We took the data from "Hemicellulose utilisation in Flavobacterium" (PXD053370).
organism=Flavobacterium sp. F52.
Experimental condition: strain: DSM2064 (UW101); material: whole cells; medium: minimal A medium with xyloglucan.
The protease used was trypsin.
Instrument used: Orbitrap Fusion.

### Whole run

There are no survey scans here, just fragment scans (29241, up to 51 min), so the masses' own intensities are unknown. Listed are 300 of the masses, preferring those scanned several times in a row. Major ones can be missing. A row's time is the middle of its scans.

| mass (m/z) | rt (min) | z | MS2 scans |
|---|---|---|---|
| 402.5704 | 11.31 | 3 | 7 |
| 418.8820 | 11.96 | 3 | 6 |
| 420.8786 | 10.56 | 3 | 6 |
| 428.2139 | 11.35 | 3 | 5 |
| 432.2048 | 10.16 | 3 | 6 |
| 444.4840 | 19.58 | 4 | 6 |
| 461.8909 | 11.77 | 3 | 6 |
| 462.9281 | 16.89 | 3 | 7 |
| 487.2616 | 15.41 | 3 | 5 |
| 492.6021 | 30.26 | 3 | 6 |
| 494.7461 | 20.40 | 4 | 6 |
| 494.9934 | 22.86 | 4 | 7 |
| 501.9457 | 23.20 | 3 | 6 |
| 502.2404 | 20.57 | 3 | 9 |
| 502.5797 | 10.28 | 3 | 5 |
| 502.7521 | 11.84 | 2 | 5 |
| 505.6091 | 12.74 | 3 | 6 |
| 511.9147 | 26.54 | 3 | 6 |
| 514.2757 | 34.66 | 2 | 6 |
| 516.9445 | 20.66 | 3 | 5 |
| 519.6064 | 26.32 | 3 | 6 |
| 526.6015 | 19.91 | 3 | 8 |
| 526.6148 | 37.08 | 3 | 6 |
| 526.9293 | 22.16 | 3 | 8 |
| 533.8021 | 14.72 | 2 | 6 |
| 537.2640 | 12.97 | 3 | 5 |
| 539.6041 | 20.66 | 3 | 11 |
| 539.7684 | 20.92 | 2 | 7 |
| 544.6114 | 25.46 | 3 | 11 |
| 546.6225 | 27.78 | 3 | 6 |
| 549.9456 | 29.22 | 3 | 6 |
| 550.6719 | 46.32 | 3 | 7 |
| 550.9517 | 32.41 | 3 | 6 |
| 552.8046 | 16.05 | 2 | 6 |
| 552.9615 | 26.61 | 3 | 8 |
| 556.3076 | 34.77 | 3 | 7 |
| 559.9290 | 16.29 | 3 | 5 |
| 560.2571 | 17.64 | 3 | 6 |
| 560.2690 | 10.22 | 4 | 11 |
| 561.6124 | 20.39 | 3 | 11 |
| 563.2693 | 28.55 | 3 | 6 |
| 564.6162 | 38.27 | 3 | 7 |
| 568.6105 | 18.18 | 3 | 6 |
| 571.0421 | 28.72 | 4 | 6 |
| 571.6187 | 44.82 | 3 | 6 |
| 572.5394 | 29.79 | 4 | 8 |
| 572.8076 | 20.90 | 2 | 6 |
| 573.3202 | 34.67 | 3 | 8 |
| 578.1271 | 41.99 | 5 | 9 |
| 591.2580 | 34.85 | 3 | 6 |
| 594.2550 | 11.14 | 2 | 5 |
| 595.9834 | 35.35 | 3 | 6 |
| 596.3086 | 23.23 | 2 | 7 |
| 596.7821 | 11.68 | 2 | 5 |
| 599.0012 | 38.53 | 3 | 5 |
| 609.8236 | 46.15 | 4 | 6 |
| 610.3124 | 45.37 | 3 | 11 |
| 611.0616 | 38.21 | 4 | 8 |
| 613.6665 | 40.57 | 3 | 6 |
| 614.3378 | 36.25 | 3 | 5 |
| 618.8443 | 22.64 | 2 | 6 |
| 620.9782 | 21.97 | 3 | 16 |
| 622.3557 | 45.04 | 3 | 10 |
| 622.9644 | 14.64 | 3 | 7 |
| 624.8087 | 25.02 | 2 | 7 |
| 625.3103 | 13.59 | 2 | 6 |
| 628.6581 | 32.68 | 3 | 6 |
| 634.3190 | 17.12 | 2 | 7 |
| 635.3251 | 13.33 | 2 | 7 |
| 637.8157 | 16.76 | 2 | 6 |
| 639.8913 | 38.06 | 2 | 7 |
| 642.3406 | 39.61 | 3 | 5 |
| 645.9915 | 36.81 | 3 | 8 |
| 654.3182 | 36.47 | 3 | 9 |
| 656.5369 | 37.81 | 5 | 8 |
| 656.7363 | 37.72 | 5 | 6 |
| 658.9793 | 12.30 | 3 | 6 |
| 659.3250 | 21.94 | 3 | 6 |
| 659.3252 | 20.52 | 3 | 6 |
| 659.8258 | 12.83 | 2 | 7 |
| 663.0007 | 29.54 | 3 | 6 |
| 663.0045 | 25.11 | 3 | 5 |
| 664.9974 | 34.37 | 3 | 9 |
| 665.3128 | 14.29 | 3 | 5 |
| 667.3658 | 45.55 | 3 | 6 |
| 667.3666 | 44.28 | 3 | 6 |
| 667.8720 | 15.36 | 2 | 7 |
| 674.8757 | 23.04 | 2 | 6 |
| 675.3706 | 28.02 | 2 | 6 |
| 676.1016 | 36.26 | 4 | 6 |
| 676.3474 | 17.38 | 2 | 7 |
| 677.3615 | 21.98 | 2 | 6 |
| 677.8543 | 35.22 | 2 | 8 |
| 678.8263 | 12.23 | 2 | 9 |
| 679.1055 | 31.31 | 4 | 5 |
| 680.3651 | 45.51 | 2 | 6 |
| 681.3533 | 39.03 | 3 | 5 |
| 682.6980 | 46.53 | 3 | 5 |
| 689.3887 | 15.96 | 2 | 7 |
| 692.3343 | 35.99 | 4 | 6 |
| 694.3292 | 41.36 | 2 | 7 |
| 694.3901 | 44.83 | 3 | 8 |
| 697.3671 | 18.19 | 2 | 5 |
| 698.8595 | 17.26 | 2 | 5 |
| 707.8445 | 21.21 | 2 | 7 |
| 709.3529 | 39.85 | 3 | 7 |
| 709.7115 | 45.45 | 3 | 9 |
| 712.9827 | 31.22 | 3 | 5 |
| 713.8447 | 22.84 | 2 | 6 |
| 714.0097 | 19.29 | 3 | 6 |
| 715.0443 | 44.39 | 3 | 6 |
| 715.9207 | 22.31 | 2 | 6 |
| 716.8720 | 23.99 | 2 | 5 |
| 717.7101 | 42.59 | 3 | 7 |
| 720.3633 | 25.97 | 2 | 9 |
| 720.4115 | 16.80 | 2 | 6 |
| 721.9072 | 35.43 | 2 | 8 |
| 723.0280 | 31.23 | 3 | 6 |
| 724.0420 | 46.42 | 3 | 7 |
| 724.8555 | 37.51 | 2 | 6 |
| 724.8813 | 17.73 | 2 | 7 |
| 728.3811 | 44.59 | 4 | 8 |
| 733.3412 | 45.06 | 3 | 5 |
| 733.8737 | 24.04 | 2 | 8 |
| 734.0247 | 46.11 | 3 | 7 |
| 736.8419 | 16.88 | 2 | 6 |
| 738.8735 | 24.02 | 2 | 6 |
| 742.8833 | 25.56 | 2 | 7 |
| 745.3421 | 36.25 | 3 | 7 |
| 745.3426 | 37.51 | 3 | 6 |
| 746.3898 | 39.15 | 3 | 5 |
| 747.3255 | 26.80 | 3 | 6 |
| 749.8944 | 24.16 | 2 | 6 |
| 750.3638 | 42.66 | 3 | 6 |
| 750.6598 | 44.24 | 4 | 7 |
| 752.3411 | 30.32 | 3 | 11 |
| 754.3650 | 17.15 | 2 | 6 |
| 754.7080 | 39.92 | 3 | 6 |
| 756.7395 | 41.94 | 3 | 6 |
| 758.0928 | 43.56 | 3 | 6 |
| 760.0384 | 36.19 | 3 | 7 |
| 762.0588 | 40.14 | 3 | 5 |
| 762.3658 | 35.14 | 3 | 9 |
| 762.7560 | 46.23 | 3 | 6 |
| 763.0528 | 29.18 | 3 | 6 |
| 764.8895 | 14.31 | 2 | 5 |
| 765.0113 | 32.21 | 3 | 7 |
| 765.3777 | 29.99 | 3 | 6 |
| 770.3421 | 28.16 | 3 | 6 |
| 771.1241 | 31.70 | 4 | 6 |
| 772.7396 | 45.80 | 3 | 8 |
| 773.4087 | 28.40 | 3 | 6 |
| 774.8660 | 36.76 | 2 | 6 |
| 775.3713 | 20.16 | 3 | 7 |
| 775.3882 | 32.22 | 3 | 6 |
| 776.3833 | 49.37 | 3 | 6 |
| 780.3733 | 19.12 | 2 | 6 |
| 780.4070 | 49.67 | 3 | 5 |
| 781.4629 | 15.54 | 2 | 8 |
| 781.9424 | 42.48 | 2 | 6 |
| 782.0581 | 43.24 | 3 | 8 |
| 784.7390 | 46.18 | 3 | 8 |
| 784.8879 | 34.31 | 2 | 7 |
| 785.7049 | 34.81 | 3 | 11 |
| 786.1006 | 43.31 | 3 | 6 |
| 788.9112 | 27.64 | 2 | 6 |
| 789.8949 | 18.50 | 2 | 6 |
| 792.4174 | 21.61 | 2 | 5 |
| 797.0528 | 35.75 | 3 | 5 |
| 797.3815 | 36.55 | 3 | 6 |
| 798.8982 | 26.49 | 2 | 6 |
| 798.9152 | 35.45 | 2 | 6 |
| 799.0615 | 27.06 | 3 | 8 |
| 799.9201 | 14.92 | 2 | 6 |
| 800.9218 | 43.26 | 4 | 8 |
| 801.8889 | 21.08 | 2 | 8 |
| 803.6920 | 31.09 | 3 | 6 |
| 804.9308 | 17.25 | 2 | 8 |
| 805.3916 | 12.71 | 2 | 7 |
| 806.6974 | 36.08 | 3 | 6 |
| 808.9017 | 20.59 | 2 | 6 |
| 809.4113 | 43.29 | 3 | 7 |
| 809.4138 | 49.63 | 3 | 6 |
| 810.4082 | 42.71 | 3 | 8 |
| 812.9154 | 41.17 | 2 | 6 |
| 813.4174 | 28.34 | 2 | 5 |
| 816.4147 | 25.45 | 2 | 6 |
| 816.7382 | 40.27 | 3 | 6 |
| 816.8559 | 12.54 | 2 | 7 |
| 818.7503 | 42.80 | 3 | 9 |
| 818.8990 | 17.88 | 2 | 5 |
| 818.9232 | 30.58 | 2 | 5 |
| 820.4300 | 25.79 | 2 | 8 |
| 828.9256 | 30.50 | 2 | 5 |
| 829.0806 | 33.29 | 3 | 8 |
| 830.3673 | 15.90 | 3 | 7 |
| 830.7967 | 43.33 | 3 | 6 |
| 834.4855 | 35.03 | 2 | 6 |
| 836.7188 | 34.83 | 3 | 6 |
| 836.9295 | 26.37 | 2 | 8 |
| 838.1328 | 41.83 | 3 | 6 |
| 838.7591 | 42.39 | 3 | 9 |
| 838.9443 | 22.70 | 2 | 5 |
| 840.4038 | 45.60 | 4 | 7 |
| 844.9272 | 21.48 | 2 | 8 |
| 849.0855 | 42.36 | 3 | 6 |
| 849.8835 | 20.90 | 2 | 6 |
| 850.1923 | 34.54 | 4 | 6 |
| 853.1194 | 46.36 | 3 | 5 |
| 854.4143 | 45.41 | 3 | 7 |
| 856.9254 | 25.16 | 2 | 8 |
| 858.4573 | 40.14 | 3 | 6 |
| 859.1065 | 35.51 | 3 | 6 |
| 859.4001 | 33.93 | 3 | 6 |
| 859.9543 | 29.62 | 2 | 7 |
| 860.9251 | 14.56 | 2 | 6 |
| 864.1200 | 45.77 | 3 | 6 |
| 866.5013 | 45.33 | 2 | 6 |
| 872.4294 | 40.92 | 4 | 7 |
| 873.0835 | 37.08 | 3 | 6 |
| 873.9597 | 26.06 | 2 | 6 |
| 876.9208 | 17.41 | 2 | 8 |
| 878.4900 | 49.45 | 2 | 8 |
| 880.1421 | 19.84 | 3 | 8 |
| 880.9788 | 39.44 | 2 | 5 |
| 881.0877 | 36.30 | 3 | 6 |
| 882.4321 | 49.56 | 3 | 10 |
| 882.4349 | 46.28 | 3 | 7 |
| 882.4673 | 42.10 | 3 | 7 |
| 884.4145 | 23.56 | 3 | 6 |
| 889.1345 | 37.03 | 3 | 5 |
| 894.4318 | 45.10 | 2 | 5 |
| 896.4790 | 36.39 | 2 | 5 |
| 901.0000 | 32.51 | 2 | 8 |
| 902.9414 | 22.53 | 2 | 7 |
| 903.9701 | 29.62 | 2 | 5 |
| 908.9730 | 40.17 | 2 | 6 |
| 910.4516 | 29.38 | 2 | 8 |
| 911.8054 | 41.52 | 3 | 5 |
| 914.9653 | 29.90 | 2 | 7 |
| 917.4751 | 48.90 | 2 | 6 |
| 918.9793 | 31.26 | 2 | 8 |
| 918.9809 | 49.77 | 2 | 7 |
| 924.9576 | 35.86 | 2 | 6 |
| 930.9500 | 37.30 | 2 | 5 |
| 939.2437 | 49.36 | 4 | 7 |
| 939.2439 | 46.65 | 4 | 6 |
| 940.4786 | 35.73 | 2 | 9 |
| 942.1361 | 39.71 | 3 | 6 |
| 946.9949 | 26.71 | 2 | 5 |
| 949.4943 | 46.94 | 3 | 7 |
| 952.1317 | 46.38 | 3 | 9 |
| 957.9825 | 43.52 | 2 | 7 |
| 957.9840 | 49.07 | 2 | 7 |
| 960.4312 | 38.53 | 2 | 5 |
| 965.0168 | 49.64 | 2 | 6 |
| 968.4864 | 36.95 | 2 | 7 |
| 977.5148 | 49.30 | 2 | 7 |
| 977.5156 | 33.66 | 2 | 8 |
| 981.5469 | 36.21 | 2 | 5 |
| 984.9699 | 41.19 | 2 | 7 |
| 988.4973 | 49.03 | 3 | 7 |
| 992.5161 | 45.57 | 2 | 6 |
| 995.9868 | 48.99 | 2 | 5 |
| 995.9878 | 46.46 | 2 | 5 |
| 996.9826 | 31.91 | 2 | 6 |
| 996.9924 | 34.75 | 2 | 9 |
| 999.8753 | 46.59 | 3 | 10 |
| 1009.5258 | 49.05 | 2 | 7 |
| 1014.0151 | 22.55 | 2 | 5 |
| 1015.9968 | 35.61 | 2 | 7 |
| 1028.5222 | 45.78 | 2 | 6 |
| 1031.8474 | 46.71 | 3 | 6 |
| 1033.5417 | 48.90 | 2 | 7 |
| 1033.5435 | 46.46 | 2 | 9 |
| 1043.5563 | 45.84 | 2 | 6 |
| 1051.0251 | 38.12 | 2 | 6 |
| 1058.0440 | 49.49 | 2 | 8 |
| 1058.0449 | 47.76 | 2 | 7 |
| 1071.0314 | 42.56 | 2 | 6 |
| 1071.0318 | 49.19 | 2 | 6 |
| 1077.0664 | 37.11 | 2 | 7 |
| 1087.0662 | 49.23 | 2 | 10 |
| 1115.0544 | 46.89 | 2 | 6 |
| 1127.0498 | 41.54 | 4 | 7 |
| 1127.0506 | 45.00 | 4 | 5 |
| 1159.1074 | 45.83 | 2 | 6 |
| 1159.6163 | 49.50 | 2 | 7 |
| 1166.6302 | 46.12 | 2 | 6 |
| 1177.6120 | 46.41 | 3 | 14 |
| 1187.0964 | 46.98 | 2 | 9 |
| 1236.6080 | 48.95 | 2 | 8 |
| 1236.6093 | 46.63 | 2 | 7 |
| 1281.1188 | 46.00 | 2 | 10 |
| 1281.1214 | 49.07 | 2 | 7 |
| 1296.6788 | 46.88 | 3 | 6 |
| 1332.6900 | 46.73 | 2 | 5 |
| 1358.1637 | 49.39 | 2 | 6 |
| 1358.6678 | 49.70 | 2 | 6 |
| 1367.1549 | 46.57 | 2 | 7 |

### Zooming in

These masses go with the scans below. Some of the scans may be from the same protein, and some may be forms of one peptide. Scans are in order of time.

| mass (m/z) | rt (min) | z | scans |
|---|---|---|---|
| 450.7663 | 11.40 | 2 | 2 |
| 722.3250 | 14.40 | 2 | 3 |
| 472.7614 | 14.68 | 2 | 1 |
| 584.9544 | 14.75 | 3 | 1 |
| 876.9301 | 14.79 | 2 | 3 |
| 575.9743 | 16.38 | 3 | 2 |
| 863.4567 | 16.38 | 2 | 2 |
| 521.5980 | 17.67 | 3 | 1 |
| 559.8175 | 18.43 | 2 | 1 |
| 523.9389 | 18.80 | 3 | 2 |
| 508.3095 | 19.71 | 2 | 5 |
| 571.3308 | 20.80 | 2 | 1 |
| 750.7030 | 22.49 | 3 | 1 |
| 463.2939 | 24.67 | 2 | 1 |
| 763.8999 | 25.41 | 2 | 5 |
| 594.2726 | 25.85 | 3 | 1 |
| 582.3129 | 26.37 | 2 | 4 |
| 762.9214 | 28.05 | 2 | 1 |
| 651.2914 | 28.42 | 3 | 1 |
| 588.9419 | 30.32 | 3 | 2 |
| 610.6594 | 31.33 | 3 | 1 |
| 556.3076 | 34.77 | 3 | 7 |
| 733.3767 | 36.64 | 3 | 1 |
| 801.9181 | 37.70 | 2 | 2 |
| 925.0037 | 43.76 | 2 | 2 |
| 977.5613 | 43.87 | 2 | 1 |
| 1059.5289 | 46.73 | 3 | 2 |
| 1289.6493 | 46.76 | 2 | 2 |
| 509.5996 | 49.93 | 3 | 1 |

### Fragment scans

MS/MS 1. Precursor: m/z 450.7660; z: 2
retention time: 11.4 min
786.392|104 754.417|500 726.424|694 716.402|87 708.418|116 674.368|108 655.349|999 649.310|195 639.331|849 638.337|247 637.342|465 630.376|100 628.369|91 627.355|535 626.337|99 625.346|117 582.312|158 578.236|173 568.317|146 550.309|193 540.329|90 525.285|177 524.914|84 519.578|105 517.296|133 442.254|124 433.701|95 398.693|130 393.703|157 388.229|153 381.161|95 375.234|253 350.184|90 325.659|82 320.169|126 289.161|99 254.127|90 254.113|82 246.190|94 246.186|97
Marked peaks: 517.296 [y5] | 630.376 [y6 +L] | 568.317 [b5] | 655.349 [b6 +S] | 754.417 [b7 +V] | 254.127 [b2-NH3] | 550.309 [b5-H2O] | 637.342 [b6-H2O] | 627.355 [a6] | 726.424 [a7] | 442.254 [precursor-NH3^2]
Putative peptide: NRLPSSVK, probability 0.99
Likely interfering peptide: NFGGHVGGR, 2+, precursor 450.73. Ions: 289.161 [y3] | 388.229 [y4] | 525.285 [y5] | 639.331 [y7] | 786.392 [y8]

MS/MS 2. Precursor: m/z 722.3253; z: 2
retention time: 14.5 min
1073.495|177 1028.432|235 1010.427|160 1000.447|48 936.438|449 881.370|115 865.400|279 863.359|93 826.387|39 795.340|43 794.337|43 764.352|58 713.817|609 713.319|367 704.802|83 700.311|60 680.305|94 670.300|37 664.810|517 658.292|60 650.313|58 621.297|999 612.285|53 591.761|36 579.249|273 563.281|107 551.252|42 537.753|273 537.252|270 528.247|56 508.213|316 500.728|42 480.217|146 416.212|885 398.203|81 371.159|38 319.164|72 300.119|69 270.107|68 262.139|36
Marked peaks: 262.139 [y2 +DK] | 319.164 [y3 +G] | 416.212 [y4 +P] | 563.281 [y5 +F] | 650.313 [y6 +S] | 764.352 [y7 +N] | 865.400 [y8 +T] | 936.438 [y9 +A] | 1073.495 [y10 +H] | 537.252 [y10^2] | 621.297 [y12^2 +PA] | 664.810 [y13^2 +S] | 300.119 [b3 +DSP] | 371.159 [b4 +A] | 508.213 [b5 +H] | 579.249 [b6 +A] | 680.305 [b7 +T] | 794.337 [b8 +N] | 881.370 [b9 +S] | 1028.432 [b10 +F] | 591.761 [b12^2 +PG] | 398.203 [y4-H2O] | 528.247 [y10-H2O^2] | 612.285 [y12-H2O^2] | 863.359 [b9-H2O] | 1010.427 [b10-H2O] | 480.217 [a5] | 551.252 [a6] | 1000.447 [a10] | 713.319 [precursor-H2O^2] | 713.817 [precursor-NH3^2] | 270.107 [PGD internal] | 537.753 [y10^2+i] | 795.340 [b8+i]
Putative peptide: DSPAHATNSFPGDK, probability 0.99

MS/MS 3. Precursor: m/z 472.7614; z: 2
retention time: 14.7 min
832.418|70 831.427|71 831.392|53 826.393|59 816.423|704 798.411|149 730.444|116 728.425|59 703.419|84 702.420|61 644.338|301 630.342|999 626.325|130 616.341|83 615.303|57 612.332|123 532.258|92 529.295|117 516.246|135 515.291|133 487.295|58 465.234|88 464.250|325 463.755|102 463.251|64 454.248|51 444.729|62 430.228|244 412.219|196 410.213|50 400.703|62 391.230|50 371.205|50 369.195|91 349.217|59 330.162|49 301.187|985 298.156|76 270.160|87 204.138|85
Marked peaks: 301.187 [y3 +PGK] | 430.228 [y4 +E] | 529.295 [y5 +V] | 630.342 [y6 +T] | 816.423 [y7 +W] | 515.291 [b4] | 644.338 [b5 +E] | 798.411 [b7 +PG] | 412.219 [y4-H2O] | 612.332 [y6-H2O] | 298.156 [b2-NH3] | 626.325 [b5-H2O] | 616.341 [a5] | 463.755 [precursor-H2O^2] | 464.250 [precursor-NH3^2] | 330.162 [TVE internal] | 516.246 [WTVE internal]
Putative peptide: KWTVEPGK, probability 0.99

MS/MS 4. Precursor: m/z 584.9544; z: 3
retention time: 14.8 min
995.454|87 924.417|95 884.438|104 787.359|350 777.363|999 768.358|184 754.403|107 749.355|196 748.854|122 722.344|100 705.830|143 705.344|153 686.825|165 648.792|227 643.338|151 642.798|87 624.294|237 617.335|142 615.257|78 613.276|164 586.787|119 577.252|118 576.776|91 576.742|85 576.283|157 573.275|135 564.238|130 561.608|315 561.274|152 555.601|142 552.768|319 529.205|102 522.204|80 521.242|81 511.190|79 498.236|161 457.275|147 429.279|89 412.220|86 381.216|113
Marked peaks: 381.216 [y3 +AYK] | 624.294 [y5 +QD] | 787.359 [y6 +Y] | 924.417 [y7 +H] | 995.454 [y8 +A] | 498.236 [y8^2] | 613.276 [y10^2 +TE] | 648.792 [y11^2 +A] | 748.854 [y13^2 +SI] | 777.363 [y14^2 +G] | 561.274 [y15^3 +K] | 457.275 [b5] | 686.825 [b13^2] | 722.344 [b14^2 +A] | 768.358 [y14-H2O^2] | 429.279 [a5] | 749.355 [y13^2+i]
Putative peptide: AKGSIATEAHYQDAYK, probability 0.99

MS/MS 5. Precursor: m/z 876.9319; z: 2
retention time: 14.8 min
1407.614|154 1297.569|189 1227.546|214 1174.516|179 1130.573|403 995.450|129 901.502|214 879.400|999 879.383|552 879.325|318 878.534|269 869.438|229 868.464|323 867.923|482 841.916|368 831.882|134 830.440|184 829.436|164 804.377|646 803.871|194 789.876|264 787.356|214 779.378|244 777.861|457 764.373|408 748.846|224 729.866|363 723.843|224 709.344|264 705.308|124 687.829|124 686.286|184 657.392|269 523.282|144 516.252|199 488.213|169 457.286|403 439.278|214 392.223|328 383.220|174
Same neutral mass as scan 4, in a different charge state and at about the same time. The peaks in common include scan 4's y6, y8 and y13^2.
Marked peaks: 787.356 [y6] | 995.450 [y8 +AH] | 748.846 [y13^2] | 829.436 [b9] | 803.871 [b15^2] | 867.923 [precursor-H2O^2]
Putative peptide: AKGSIATEAHYQDAYK, probability 0.90

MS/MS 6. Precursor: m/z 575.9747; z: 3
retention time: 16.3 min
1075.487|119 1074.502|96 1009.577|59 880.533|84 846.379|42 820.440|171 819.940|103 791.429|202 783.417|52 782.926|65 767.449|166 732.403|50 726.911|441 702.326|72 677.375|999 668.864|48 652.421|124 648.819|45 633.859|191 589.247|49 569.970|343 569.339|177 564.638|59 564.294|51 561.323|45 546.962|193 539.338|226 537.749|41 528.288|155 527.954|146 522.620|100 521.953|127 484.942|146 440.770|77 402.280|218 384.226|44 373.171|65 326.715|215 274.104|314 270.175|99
Marked peaks: 402.280 [y3 +VKR] | 539.338 [y4 +H] | 270.175 [y4^2] | 652.421 [y5 +L] | 326.715 [y5^2] | 767.449 [y6 +D] | 384.226 [y6^2] | 880.533 [y7 +I] | 440.770 [y7^2] | 1009.577 [y8 +E] | 569.339 [y9^2 +K] | 633.859 [y10^2 +E] | 677.375 [y11^2 +S] | 726.911 [y12^2 +V] | 484.942 [y12^3] | 791.429 [y13^2 +E] | 527.954 [y13^3] | 819.940 [y14^2 +G] | 546.962 [y14^3] | 274.104 [b3 +SGE] | 373.171 [b4 +V] | 589.247 [b6 +SE] | 846.379 [b8 +KE] | 1074.502 [b10 +ID] | 537.749 [b10^2] | 668.864 [y11-NH3^2] | 782.926 [y13-NH3^2] | 569.970 [precursor-H2O^3] | 528.288 [y13^3+i] | 820.440 [y14^2+i]
Putative peptide: SGEVSEKEIDLHVKR, probability 0.99

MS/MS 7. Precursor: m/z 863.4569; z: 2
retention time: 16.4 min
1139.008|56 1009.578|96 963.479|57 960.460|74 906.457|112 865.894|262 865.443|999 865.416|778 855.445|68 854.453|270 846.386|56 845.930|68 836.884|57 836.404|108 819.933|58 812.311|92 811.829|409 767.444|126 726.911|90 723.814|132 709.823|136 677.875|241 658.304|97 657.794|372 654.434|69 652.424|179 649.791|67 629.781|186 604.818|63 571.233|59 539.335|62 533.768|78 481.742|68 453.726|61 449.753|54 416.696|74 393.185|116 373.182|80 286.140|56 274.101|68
The same neutral mass as scan 6, in a different charge state and at about the same time. Shared peaks include scan 6's b3, b8, y4, y5, y6, y8, y12^2 and y14^2.
Marked peaks: 539.335 [y4] | 652.424 [y5 +L] | 767.444 [y6 +D] | 1009.578 [y8 +EI] | 726.911 [y12^2] | 819.933 [y14^2 +GE] | 274.101 [b3 +SGE] | 846.386 [b8] | 571.233 [b6-H2O] | 854.453 [precursor-H2O^2]
Putative peptide: SGEVSEKEIDLHVKR, probability 0.99

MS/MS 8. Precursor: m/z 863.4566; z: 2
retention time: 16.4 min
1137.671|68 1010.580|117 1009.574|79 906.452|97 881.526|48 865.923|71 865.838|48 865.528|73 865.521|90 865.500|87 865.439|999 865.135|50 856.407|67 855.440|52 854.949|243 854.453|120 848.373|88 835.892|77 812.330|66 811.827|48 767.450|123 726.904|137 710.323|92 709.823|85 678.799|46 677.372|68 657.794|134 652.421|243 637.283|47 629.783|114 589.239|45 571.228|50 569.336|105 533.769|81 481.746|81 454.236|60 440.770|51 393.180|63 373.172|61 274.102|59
Same precursor as scan 7 and at about the same time. Recurring here: scan 7's b3, y5, y6, y8 and y12^2.
Marked peaks: 652.421 [y5] | 767.450 [y6 +D] | 440.770 [y7^2 +I] | 1009.574 [y8 +E] | 1137.671 [y9 +K] | 569.336 [y9^2] | 677.372 [y11^2 +SE] | 726.904 [y12^2 +V] | 274.102 [b3 +SGE] | 373.172 [b4 +V] | 589.239 [b6 +SE] | 571.228 [b6-H2O] | 854.453 [precursor-H2O^2] | 854.949 [precursor-NH3^2]
Putative peptide: SGEVSEKEIDLHVKR, probability 0.99

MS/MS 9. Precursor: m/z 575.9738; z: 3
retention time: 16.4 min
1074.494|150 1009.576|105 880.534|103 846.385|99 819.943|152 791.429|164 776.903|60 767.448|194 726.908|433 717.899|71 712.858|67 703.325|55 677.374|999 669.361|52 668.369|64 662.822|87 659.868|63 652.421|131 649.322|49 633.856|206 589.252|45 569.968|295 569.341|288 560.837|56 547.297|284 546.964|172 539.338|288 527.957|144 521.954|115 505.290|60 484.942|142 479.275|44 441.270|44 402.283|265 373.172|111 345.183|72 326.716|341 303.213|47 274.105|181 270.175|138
Same neutral mass as scan 7, in a different charge state and at about the same time. Recurring here: that scan's b3, b8, y4, y5, y6, y8, y12^2 and y14^2.
Marked peaks: 303.213 [y2 +KR] | 402.283 [y3 +V] | 539.338 [y4 +H] | 270.175 [y4^2] | 652.421 [y5 +L] | 326.716 [y5^2] | 767.448 [y6 +D] | 880.534 [y7 +I] | 1009.576 [y8 +E] | 505.290 [y8^2] | 569.341 [y9^2 +K] | 633.856 [y10^2 +E] | 677.374 [y11^2 +S] | 726.908 [y12^2 +V] | 484.942 [y12^3] | 791.429 [y13^2 +E] | 527.957 [y13^3] | 819.943 [y14^2 +G] | 546.964 [y14^3] | 274.105 [b3 +SGE] | 373.172 [b4 +V] | 589.252 [b6 +SE] | 846.385 [b8 +KE] | 1074.494 [b10 +ID] | 662.822 [b12^2 +LH] | 560.837 [y9-NH3^2] | 668.369 [y11-H2O^2] | 717.899 [y12-H2O^2] | 569.968 [precursor-H2O^3] | 547.297 [y14^3+i]
Putative peptide: SGEVSEKEIDLHVKR, probability 0.99

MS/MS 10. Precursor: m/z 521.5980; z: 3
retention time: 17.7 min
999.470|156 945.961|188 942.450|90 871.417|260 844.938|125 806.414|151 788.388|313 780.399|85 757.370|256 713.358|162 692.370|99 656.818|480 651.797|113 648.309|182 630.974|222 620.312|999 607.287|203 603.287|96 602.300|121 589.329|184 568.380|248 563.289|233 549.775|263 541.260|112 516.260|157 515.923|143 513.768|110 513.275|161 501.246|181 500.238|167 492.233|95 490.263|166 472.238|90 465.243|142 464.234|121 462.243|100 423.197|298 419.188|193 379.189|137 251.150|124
Marked peaks: 462.243 [y3 +WTR] | 563.289 [y4 +T] | 620.312 [y5 +G] | 757.370 [y6 +H] | 379.189 [y6^2] | 871.417 [y7 +N] | 942.450 [y8 +A] | 999.470 [y9 +G] | 500.238 [y9^2] | 549.775 [y10^2 +V] | 607.287 [y11^2 +D] | 656.818 [y12^2 +V] | 713.358 [y13^2 +I] | 251.150 [b2 +HI] | 465.243 [b4 +VD] | 692.370 [b7 +VGA] | 806.414 [b8 +N] | 472.238 [b9^2 +H] | 602.300 [y5-H2O] | 603.287 [y5-NH3] | 541.260 [y10-NH3^2] | 648.309 [y12-NH3^2] | 492.233 [b10-NH3^2] | 515.923 [precursor-NH3^3] | 516.260 [precursor-NH3^3+i]
Putative peptide: HIVDVGANHGTWTR, probability 0.99

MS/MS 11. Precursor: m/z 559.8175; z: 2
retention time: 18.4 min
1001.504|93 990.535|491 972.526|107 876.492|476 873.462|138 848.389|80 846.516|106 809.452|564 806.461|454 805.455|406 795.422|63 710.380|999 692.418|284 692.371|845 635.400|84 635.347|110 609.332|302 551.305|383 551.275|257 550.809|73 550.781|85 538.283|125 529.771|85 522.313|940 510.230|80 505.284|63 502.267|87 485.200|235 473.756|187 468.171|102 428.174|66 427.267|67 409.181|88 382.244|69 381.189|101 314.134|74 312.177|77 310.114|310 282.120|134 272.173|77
Marked peaks: 635.347 [y7] | 692.371 [y8 +G] | 805.455 [y9 +L] | 876.492 [y10 +A] | 990.535 [y11 +N] | 427.267 [b4] | 873.462 [b10] | 972.526 [b11 +V] | 550.809 [precursor-H2O^2] | 551.305 [precursor-NH3^2]
Putative peptide: KNALGGFGAGVK, probability 0.99
Likely interfering peptide: DGHVTGYLTR, 2+, precursor 559.78. Ions: 310.114 [b3] | 409.181 [b4] | 510.230 [b5] | 609.332 [y5] | 710.380 [y6] | 809.452 [y7]

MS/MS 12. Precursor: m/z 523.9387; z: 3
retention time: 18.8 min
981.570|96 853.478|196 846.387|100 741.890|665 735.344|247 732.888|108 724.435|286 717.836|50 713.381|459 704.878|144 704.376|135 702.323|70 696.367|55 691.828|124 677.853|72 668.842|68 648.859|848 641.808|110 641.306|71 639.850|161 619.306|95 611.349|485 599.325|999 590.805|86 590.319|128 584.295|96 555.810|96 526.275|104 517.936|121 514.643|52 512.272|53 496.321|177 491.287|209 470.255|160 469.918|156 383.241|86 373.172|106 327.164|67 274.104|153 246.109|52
Relative to scan 8, this peptide measures about 156.10 Da lighter. Recurring here: that scan's b3 and b4. Shifted by that mass, divided by the ion's charge: scan 8's y5 to 496.321 (y4 here), y6 to 611.349 (y5 here), y8 to 853.478 (y7 here), y9 to 981.570 (y8 here), y9^2 to 491.287 (y8^2 here).
Marked peaks: 383.241 [y3 +HVK] | 496.321 [y4 +L] | 611.349 [y5 +D] | 724.435 [y6 +I] | 853.478 [y7 +E] | 981.570 [y8 +K] | 491.287 [y8^2] | 555.810 [y9^2 +E] | 599.325 [y10^2 +S] | 648.859 [y11^2 +V] | 713.381 [y12^2 +E] | 741.890 [y13^2 +G] | 274.104 [b3 +SGE] | 373.172 [b4 +V] | 846.387 [b8] | 590.319 [y10-H2O^2] | 590.805 [y10-NH3^2] | 639.850 [y11-H2O^2] | 704.376 [y12-H2O^2] | 704.878 [y12-NH3^2] | 732.888 [y13-H2O^2] | 246.109 [a3] | 517.936 [precursor-H2O^3]
Putative peptide: SGEVSEKEIDLHVK, probability 0.99

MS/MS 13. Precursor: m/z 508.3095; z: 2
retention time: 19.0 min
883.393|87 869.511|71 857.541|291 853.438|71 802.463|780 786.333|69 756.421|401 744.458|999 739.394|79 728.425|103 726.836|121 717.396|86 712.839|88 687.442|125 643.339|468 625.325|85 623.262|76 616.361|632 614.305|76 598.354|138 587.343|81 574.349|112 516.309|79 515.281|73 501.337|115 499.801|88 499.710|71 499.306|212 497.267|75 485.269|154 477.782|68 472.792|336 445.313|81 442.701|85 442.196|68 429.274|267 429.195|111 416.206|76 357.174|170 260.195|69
Marked peaks: 260.195 [y2 +LK] | 501.337 [y4 +QL] | 616.361 [y5 +D] | 744.458 [y6 +K] | 857.541 [y7 +I] | 429.274 [y7^2] | 472.792 [y8^2 +S] | 515.281 [b5] | 643.339 [b6 +Q] | 756.421 [b7 +L] | 869.511 [b8 +L] | 598.354 [y5-H2O] | 497.267 [b5-H2O] | 625.325 [b6-H2O] | 739.394 [b7-NH3] | 728.425 [a7] | 499.306 [precursor-H2O^2] | 357.174 [DQL internal] | 485.269 [IKDQ internal]
Putative peptide: ASIKDQLLK, probability 0.99
Likely interfering peptide: TLDLEAVKK, 2+, precursor 508.80. Ions: 445.313 [y4] | 574.349 [y5] | 687.442 [y6] | 802.463 [y7]

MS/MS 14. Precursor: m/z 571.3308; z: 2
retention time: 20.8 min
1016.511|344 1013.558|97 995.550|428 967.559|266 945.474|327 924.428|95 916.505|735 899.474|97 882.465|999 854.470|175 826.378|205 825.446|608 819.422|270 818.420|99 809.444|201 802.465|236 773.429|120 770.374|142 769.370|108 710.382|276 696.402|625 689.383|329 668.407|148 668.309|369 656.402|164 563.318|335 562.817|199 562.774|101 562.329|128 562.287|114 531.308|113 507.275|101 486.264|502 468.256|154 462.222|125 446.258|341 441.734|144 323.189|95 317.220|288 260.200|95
Marked peaks: 260.200 [y2 +LK] | 317.220 [y3 +G] | 446.258 [y4 +E] | 656.402 [y6 +PL] | 486.264 [b4] | 696.402 [b6 +PL] | 825.446 [b7 +E] | 882.465 [b8 +G] | 441.734 [b8^2] | 995.550 [b9 +L] | 967.559 [y9-H2O] | 468.256 [b4-H2O] | 668.407 [a6] | 854.470 [a8] | 562.329 [precursor-H2O^2] | 562.817 [precursor-NH3^2]
Putative peptide: REVTPLEGLK, probability 0.99

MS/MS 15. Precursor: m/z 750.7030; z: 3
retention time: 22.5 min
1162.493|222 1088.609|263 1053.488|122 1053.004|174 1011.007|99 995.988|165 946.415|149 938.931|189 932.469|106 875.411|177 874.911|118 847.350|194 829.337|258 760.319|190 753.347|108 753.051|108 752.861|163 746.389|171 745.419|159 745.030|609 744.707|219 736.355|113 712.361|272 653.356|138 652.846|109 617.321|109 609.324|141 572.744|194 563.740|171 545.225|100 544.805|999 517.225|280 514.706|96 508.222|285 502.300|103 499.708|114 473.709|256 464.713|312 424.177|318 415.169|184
Marked peaks: 502.300 [y4] | 617.321 [y5 +D] | 745.419 [y6 +K] | 1088.609 [y9 +PFV] | 544.805 [y9^2] | 609.324 [y10^2 +E] | 652.846 [y11^2 +S] | 932.469 [y17^2] | 712.361 [y19^3 +RD] | 545.225 [b5] | 760.319 [b7 +TN] | 847.350 [b8 +S] | 424.177 [b8^2] | 946.415 [b9 +V] | 473.709 [b9^2] | 517.225 [b10^2 +S] | 1162.493 [b11 +E] | 753.347 [b14^2 +PFV] | 874.911 [b16^2 +KD] | 938.931 [b17^2 +Q] | 829.337 [b8-H2O] | 415.169 [b8-H2O^2] | 464.713 [b9-H2O^2] | 508.222 [b10-H2O^2] | 572.744 [b11-H2O^2] | 744.707 [precursor-H2O^3] | 745.030 [precursor-NH3^3] | 875.411 [b16^2+i]
Putative peptide: DRDSATNSVSEPFVKDQINK, probability 0.99

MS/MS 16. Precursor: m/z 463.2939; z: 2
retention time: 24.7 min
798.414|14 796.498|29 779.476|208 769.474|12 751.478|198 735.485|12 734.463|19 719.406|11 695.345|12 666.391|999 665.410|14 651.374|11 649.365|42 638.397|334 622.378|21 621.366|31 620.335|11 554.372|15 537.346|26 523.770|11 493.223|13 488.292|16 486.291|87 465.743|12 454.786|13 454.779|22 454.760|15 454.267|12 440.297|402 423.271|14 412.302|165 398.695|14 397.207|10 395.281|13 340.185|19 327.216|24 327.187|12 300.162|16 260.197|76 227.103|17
Marked peaks: 260.197 [y2 +LK] | 486.291 [y4 +PE] | 769.474 [y7 +LGI] | 327.216 [b3 +RLG] | 440.297 [b4 +I] | 537.346 [b5 +P] | 666.391 [b6 +E] | 779.476 [b7 +L] | 751.478 [y7-H2O] | 423.271 [b4-NH3] | 649.365 [b6-NH3] | 412.302 [a4] | 638.397 [a6] | 454.779 [precursor-NH3^2] | 227.103 [PE internal] | 340.185 [IPE internal] | 397.207 [GIPE internal]
Putative peptide: RLGIPELK, probability 0.99

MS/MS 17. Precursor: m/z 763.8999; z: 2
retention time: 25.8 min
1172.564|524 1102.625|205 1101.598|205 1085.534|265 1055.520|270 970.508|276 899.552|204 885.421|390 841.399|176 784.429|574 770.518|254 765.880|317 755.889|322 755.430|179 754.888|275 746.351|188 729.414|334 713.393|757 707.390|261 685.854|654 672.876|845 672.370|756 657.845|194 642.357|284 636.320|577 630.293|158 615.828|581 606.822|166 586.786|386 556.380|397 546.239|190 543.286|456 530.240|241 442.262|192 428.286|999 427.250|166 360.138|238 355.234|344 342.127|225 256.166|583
Marked peaks: 543.286 [y5] | 642.357 [y6 +V] | 713.393 [y7 +A] | 784.429 [y8 +A] | 970.508 [y9 +W] | 1085.534 [y10 +D] | 1172.564 [y11 +S] | 586.786 [y11^2] | 636.320 [y12^2 +V] | 685.854 [y13^2 +V] | 256.166 [b3 +GVV] | 355.234 [b4 +V] | 442.262 [b5 +S] | 754.888 [precursor-H2O^2]
Putative peptide: GVVVSDWAAVHSTAK, probability 0.99
Likely interfering peptide: ETEIGIVEMGANHK, 2+, precursor 764.37. Ions: 360.138 [b3] | 530.240 [b5] | 885.421 [y8] | 1055.520 [y10]

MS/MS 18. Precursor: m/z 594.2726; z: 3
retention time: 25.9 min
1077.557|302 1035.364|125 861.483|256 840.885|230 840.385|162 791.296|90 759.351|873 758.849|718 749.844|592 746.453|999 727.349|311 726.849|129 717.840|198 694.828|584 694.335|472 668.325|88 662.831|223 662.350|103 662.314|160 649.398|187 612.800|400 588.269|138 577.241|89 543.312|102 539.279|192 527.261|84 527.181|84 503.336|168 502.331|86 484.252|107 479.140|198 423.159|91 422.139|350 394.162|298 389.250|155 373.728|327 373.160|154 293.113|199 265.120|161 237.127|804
Marked peaks: 389.250 [y3 +NKK] | 502.331 [y4 +L] | 649.398 [y5 +F] | 746.453 [y6 +P] | 373.728 [y6^2] | 861.483 [y7 +D] | 1077.557 [y9 +SE] | 539.279 [y9^2] | 612.800 [y10^2 +M[Oxidation]] | 694.335 [y11^2 +Y] | 758.849 [y12^2 +E] | 840.385 [y13^2 +Y] | 265.120 [b2 +TY] | 394.162 [b3 +E] | 791.296 [b6 +YM[Oxidation]S] | 1035.364 [b8 +ED] | 726.849 [y12-CH4SO^2] | 749.844 [y12-H2O^2] | 237.127 [a2] | 588.269 [precursor-H2O^3] | 293.113 [YE internal] | 479.140 [M[Oxidation]SED internal] | 527.181 [EYM[Oxidation]S internal] | 759.351 [y12^2+i] | 840.885 [y13^2+i]
Putative peptide: TYEYM[Oxidation]SEDPFLNKK, probability 0.99

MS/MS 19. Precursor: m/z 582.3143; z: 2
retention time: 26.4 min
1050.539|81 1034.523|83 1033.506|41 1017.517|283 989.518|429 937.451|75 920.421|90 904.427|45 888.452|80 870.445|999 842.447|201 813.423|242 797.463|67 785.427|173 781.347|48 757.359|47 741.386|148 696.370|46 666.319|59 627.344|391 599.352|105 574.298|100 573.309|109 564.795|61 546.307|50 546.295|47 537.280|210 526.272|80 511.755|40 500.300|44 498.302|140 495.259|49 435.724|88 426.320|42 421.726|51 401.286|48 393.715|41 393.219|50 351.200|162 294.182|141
Marked peaks: 294.182 [y2 +FK] | 351.200 [y3 +G] | 537.280 [y4 +W] | 666.319 [y5 +E] | 781.347 [y6 +D] | 937.451 [y7 +R] | 1050.539 [y8 +L] | 498.302 [b4] | 627.344 [b5 +E] | 813.423 [b6 +W] | 870.445 [b7 +G] | 435.724 [b7^2] | 1017.517 [b8 +F] | 920.421 [y7-NH3] | 1033.506 [y8-NH3] | 599.352 [a5] | 785.427 [a6] | 842.447 [a7] | 989.518 [a8] | 573.309 [precursor-H2O^2]
Putative peptide: ILRDEWGFK, probability 0.99

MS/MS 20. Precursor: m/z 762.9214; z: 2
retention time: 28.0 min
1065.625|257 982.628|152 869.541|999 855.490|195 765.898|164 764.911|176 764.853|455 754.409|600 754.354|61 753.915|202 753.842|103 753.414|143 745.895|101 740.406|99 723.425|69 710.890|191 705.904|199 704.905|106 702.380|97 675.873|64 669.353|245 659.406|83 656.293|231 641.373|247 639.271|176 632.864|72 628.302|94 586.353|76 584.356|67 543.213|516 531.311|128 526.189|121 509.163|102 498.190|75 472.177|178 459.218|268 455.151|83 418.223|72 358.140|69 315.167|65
Marked peaks: 418.223 [y4] | 531.311 [y5 +L] | 659.406 [y6 +K] | 869.541 [y8 +PL] | 982.628 [y9 +L] | 584.356 [y11^2 +NA] | 641.373 [y12^2 +N] | 705.904 [y13^2 +E] | 472.177 [b4] | 543.213 [b5 +A] | 656.293 [b6 +L] | 632.864 [y12-NH3^2] | 455.151 [b4-NH3] | 526.189 [b5-NH3] | 639.271 [b6-NH3] | 628.302 [a6] | 753.915 [precursor-H2O^2] | 754.409 [precursor-NH3^2]
Putative peptide: NENNALPLKLDGVK, probability 0.99
Likely interfering peptide: DKAGSPLPGVNIVEK, 2+, precursor 762.42. Ions: 315.167 [b3] | 459.218 [b5] | 669.353 [b7] | 855.490 [y8] | 1065.625 [y10]

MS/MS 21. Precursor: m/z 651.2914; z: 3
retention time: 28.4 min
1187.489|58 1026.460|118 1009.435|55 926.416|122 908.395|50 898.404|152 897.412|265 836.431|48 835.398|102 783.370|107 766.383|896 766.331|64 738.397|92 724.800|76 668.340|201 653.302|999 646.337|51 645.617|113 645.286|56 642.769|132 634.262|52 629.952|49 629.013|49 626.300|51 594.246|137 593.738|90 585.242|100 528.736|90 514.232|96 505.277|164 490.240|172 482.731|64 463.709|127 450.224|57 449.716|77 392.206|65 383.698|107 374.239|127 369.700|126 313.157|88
Marked peaks: 374.239 [y3 +LNK] | 505.277 [y4 +M] | 668.340 [y5 +Y] | 783.370 [y6 +D] | 897.412 [y7 +N] | 1026.460 [y8 +E] | 593.738 [y9^2 +C[Carbamidomethyl]] | 490.240 [b4] | 653.302 [b5 +Y] | 766.383 [b6 +L] | 383.698 [b6^2] | 926.416 [b7 +C[Carbamidomethyl]] | 463.709 [b7^2] | 642.769 [b10^2 +END] | 766.331 [y6-NH3] | 1009.435 [y8-NH3] | 585.242 [y9-NH3^2] | 908.395 [b7-H2O] | 634.262 [b10-NH3^2] | 645.286 [precursor-H2O^3] | 645.617 [precursor-NH3^3]
Putative peptide: FRGEYLC[Carbamidomethyl]ENDYMLNK, probability 0.99

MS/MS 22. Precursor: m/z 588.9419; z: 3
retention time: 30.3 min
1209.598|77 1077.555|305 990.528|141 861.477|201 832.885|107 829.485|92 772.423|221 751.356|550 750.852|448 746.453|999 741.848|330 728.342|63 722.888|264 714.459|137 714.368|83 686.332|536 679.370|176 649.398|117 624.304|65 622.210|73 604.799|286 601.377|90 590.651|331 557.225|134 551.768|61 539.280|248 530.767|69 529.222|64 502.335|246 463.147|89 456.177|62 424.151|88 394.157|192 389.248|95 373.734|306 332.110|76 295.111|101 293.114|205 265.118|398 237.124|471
Against scan 18, the neutral mass is about 15.99 Da lighter. Recurring here: scan 18's y3, y4, y5, y6, y6^2, y7, y9 and y9^2. Shifted by that mass, divided by the ion's charge: scan 18's y10^2 to 604.799, y11^2 to 686.332, y12^2 to 750.852.
Marked peaks: 389.248 [y3 +NKK] | 502.335 [y4 +L] | 649.398 [y5 +F] | 746.453 [y6 +P] | 373.734 [y6^2] | 861.477 [y7 +D] | 990.528 [y8 +E] | 1077.555 [y9 +S] | 539.280 [y9^2] | 604.799 [y10^2 +M] | 686.332 [y11^2 +Y] | 750.852 [y12^2 +E] | 265.118 [b2 +TY] | 394.157 [b3 +E] | 557.225 [b4 +Y] | 530.767 [y9-NH3^2] | 741.848 [y12-H2O^2] | 237.124 [a2] | 293.114 [YE internal] | 295.111 [YM internal] | 332.110 [SED internal] | 424.151 [EYM internal] | 456.177 [YEY internal] | 463.147 [MSED internal] | 751.356 [y12^2+i]
Putative peptide: TYEYMSEDPFLNKK, probability 0.99

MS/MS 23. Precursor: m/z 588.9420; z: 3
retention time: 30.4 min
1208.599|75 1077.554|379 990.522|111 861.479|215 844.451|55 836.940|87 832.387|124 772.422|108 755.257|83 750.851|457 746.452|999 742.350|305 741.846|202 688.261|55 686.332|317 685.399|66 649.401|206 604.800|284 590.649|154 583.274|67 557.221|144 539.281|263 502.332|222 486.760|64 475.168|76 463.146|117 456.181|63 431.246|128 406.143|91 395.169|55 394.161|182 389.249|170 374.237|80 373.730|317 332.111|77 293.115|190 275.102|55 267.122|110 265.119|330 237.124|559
Same precursor as scan 22 and at about the same time. Recurring here: scan 22's y6^2, y7, y8, y9, y9^2, y10^2, y11^2 and y12^2.
Marked peaks: 389.249 [y3 +NKK] | 502.332 [y4 +L] | 649.401 [y5 +F] | 746.452 [y6 +P] | 373.730 [y6^2] | 861.479 [y7 +D] | 431.246 [y7^2] | 990.522 [y8 +E] | 1077.554 [y9 +S] | 539.281 [y9^2] | 1208.599 [y10 +M] | 604.800 [y10^2] | 686.332 [y11^2 +Y] | 750.851 [y12^2 +E] | 832.387 [y13^2 +Y] | 265.119 [b2 +TY] | 394.161 [b3 +E] | 557.221 [b4 +Y] | 688.261 [b5 +M] | 844.451 [y7-NH3] | 486.760 [y8-H2O^2] | 741.846 [y12-H2O^2] | 237.124 [a2] | 275.102 [YE-H2O internal] | 293.115 [YE internal] | 463.146 [MSED internal] | 742.350 [y12-H2O^2+i]
Putative peptide: TYEYMSEDPFLNKK, probability 0.99

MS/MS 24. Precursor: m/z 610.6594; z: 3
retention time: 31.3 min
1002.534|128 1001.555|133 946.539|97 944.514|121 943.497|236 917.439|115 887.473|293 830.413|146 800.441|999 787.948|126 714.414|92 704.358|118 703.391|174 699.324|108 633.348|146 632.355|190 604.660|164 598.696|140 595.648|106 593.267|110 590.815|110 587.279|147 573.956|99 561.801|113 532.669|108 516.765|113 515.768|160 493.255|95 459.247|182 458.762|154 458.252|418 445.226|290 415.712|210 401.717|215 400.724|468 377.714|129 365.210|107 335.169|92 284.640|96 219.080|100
Marked peaks: 632.355 [y5] | 703.391 [y6 +A] | 800.441 [y7 +P] | 400.724 [y7^2] | 887.473 [y8 +S] | 830.413 [b7] | 415.712 [b7^2] | 943.497 [b8 +L] | 515.768 [b9^2 +S] | 284.640 [b5-H2O^2] | 699.324 [b6-H2O] | 590.815 [b11-H2O^2] | 604.660 [precursor-H2O^3]
Putative peptide: ARDKDMLLSPAINMVR, probability 0.90

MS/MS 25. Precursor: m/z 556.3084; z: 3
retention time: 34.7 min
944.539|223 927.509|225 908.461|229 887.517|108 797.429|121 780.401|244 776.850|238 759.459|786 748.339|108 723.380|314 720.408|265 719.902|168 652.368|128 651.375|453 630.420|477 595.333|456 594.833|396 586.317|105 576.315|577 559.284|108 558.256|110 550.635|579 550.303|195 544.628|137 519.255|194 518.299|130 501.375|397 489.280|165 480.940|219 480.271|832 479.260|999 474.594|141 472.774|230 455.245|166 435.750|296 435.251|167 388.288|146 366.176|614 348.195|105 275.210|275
Marked peaks: 275.210 [y2 +KK] | 388.288 [y3 +I] | 501.375 [y4 +L] | 630.420 [y5 +E] | 759.459 [y6 +E] | 887.517 [y7 +Q] | 944.539 [y8 +G] | 472.774 [y8^2] | 594.833 [y10^2 +PF] | 651.375 [y11^2 +L] | 719.902 [y12^2 +H] | 480.271 [y12^3] | 366.176 [b3 +DLH] | 479.260 [b4 +L] | 576.315 [b5 +P] | 723.380 [b6 +F] | 780.401 [b7 +G] | 908.461 [b8 +Q] | 519.255 [b9^2 +E] | 435.750 [y7-NH3^2] | 927.509 [y8-NH3] | 586.317 [y10-NH3^2] | 550.303 [precursor-H2O^3] | 550.635 [precursor-NH3^3] | 595.333 [y10^2+i] | 720.408 [y12^2+i]
Putative peptide: DLHLPFGQEELIKK, probability 0.99

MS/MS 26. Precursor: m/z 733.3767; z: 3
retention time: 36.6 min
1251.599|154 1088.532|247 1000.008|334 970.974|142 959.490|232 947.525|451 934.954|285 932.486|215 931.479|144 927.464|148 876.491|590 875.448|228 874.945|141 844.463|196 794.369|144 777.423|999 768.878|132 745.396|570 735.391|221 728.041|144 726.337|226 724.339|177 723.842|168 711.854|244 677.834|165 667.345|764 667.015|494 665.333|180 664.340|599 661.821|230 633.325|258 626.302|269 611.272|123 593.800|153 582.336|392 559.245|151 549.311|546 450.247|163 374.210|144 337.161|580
Marked peaks: 582.336 [y5] | 745.396 [y6 +Y] | 844.463 [y7 +V] | 959.490 [y8 +D] | 1088.532 [y9 +E] | 1251.599 [y10 +Y] | 626.302 [y10^2] | 661.821 [y11^2 +A] | 874.945 [y15^2] | 931.479 [y16^2 +L] | 1000.008 [y17^2 +H] | 667.015 [y17^3] | 337.161 [b3 +AQH] | 450.247 [b4 +L] | 549.311 [b5 +V] | 664.340 [b6 +D] | 777.423 [b7 +I] | 876.491 [b8 +V] | 947.525 [b9 +A] | 677.834 [b12^2 +YED] | 667.345 [y17^3+i] | 875.448 [y15^2+i]
Putative peptide: AQHLVDIVAYEDVYHNAIK, probability 0.99

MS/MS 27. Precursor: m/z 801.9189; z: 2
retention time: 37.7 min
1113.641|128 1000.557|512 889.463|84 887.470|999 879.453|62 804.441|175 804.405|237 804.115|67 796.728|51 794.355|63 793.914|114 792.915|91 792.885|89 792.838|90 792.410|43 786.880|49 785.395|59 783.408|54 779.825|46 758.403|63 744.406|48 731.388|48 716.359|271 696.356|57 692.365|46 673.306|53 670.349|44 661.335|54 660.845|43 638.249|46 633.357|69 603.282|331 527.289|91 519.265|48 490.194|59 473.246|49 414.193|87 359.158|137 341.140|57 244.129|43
Relative to scan 24, this peptide measures about 227.13 Da lighter. Shared peaks include scan 24's y8. Moved by the same mass: scan 24's b7 to 603.282 (b5 here), b8 to 716.359 (b6 here).
Marked peaks: 519.265 [y4] | 887.470 [y8] | 1000.557 [y9 +L] | 1113.641 [y10 +L] | 744.406 [y13^2 +KDM] | 244.129 [b2 +DK] | 359.158 [b3 +D] | 490.194 [b4 +M] | 603.282 [b5 +L] | 716.359 [b6 +L] | 783.408 [y7-NH3] | 341.140 [b3-H2O] | 785.395 [b7-H2O] | 792.915 [precursor-H2O^2]
Putative peptide: DKDMLLSPAINMVR, probability 0.99

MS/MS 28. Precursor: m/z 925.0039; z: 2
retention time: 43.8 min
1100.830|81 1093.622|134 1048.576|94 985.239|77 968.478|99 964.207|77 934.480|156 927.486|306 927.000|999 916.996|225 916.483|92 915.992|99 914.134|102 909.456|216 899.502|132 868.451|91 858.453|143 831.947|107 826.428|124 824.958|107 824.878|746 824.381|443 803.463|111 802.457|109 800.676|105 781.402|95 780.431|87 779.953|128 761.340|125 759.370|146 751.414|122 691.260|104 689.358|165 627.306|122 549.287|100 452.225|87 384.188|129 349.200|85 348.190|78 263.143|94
Marked peaks: 549.287 [y5] | 934.480 [y9] | 751.414 [y14^2] | 824.958 [y15^2 +F] | 868.451 [y16^2 +S] | 348.190 [b3 +ISF] | 689.358 [b6 +LNN] | 915.992 [precursor-H2O^2] | 916.483 [precursor-NH3^2]
Putative peptide: ISFLNNLLGTNISSLDK, probability 0.90

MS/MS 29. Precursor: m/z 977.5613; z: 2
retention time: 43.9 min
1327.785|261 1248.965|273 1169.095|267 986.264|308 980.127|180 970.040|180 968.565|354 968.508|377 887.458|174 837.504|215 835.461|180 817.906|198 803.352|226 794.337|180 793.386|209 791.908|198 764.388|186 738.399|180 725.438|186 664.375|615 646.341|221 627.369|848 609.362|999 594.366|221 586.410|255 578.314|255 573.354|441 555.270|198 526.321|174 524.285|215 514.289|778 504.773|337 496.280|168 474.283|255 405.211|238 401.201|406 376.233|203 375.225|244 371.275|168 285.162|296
Marked peaks: 664.375 [y12^2] | 514.289 [b5] | 627.369 [b6 +L] | 837.504 [b8 +PL] | 496.280 [b5-H2O] | 609.362 [b6-H2O] | 968.565 [precursor-H2O^2] | 401.201 [TALD internal]
Putative peptide: LTALDLPLSEDSLNVIIK, probability 0.60

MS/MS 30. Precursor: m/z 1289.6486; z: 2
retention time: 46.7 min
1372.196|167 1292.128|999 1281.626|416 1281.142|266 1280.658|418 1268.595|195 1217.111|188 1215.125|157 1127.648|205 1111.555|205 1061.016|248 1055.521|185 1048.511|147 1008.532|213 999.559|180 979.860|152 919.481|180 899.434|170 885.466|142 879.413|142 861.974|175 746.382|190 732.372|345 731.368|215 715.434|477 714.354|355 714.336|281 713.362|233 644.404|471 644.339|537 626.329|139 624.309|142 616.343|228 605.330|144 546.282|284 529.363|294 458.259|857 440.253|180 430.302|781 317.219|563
Marked peaks: 317.219 [y3 +LGK] | 430.302 [y4 +I] | 529.363 [y5 +V] | 644.404 [y6 +D] | 715.434 [y7 +A] | 1127.648 [y12] | 1061.016 [y20^2] | 458.259 [b5] | 644.339 [b6 +W] | 731.368 [b7 +S] | 440.253 [b5-H2O] | 626.329 [b6-H2O] | 713.362 [b7-H2O] | 899.434 [b8-H2O] | 616.343 [a6] | 1280.658 [precursor-H2O^2] | 1281.142 [precursor-NH3^2]
Putative peptide: SSALVWSWFNGSEGGNALADVILGK, probability 0.90

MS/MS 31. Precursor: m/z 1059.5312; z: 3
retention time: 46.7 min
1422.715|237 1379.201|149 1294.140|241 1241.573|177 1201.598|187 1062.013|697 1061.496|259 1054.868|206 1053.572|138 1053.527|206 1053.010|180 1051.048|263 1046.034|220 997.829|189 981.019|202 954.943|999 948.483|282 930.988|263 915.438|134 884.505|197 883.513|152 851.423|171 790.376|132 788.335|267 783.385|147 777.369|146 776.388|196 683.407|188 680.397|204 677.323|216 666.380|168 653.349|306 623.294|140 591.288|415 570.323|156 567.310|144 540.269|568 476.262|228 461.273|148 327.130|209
Marked peaks: 540.269 [y4] | 653.349 [y5 +L] | 948.483 [y27^3] | 591.288 [b5] | 776.388 [b7 +GQ] | 1053.527 [precursor-H2O^3]
Putative peptide: WFSGIGQEAIAVGVTSVLDDSEYVLPMHR, probability 0.60

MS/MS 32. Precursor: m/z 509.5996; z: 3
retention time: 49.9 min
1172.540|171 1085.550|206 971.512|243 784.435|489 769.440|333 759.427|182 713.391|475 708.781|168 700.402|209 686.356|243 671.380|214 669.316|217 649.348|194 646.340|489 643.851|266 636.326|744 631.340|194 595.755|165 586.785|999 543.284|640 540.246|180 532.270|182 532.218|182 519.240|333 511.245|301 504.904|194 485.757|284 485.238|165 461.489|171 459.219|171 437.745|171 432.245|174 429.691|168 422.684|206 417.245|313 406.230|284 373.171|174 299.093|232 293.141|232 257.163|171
The same neutral mass as scan 17, in a different charge state, but 24 min later. Shared peaks include that scan's y5, y7, y8, y10, y11^2 and y12^2.
Marked peaks: 406.230 [y4] | 543.284 [y5 +H] | 713.391 [y7 +AV] | 784.435 [y8 +A] | 485.757 [y9^2 +W] | 1085.550 [y10 +D] | 586.785 [y11^2 +S] | 636.326 [y12^2 +V]
Putative peptide: GVVVSDWAAVHSTAK, probability 0.99

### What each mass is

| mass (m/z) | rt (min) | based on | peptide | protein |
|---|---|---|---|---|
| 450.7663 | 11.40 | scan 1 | NRLPSSVK | Beta-glucosidase (A0ABY0LD08) |
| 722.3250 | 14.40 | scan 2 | DSPAHATNSFPGDK | Beta-glucosidase (A0ABY0LD08) |
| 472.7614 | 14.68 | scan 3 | KWTVEPGK | Beta-glucosidase (A0ABY0LD08) |
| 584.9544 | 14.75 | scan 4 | AKGSIATEAHYQDAYK | Beta-glucosidase (A0ABY0LD08) |
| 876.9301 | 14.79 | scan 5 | AKGSIATEAHYQDAYK | Beta-glucosidase (A0ABY0LD08) |
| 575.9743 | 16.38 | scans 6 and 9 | SGEVSEKEIDLHVKR | Beta-glucosidase (A0ABY0LD08) |
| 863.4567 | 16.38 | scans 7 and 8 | SGEVSEKEIDLHVKR | Beta-glucosidase (A0ABY0LD08) |
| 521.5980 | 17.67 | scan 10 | HIVDVGANHGTWTR | - |
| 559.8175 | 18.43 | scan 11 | KNALGGFGAGVK | Beta-glucosidase (A0ABY0LD08) |
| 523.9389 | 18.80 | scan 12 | SGEVSEKEIDLHVK | Beta-glucosidase (A0ABY0LD08) |
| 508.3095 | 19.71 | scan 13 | ASIKDQLLK | - |
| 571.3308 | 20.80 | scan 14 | REVTPLEGLK | Beta-glucosidase (A0ABY0LD08) |
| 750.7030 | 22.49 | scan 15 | DRDSATNSVSEPFVKDQINK | - |
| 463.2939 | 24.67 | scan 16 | RLGIPELK | Beta-glucosidase (A0ABY0LD08) |
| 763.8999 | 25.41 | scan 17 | GVVVSDWAAVHSTAK | Beta-glucosidase (A0ABY0LD08) |
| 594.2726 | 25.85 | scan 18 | TYEYM[Oxidation]SEDPFLNKK | Beta-glucosidase (A0ABY0LD08) |
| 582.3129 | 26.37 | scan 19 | ILRDEWGFK | Beta-glucosidase (A0ABY0LD08) |
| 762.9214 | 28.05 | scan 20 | NENNALPLKLDGVK | Beta-glucosidase (A0ABY0LD08) |
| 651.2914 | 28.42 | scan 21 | FRGEYLC[Carbamidomethyl]ENDYMLNK | Beta-glucosidase (A0ABY0LD08) |
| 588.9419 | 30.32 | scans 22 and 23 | TYEYMSEDPFLNKK | Beta-glucosidase (A0ABY0LD08) |
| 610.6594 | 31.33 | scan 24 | ARDKDMLLSPAINMVR | Beta-glucosidase (A0ABY0LD08) |
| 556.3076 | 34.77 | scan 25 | DLHLPFGQEELIKK | Beta-glucosidase (A0ABY0LD08) |
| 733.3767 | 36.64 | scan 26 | AQHLVDIVAYEDVYHNAIK | - |
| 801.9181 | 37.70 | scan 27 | DKDMLLSPAINMVR | Beta-glucosidase (A0ABY0LD08) |
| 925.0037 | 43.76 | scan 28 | ISFLNNLLGTNISSLDK | - |
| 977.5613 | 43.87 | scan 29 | LTALDLPLSEDSLNVIIK (uncertain) | - |
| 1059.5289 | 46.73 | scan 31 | WFSGIGQEAIAVGVTSVLDDSEYVLPMHR (uncertain) | - |
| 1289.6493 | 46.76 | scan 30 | SSALVWSWFNGSEGGNALADVILGK | Beta-glucosidase (A0ABY0LD08) |
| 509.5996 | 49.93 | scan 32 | GVVVSDWAAVHSTAK | Beta-glucosidase (A0ABY0LD08) |

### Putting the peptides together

- Scans 1, 2, 3, 4, 5, 6, 7, 8, 9, 11, 12, 14, 16, 17, 18, 19, 20, 21, 22, 23, 24, 25, 27, 30 and 32: 18 peptides of Beta-glucosidase (SAMN02927916_1100, A0ABY0LD08, Flavobacterium anhuiense). These scans cover residues 74-81, 139-154, 161-174, 243-281, 312-326, 343-358, 369-382, 394-405, 408-425, 495-508, 535-559, 576-589 and 712-719 of its 740 residues.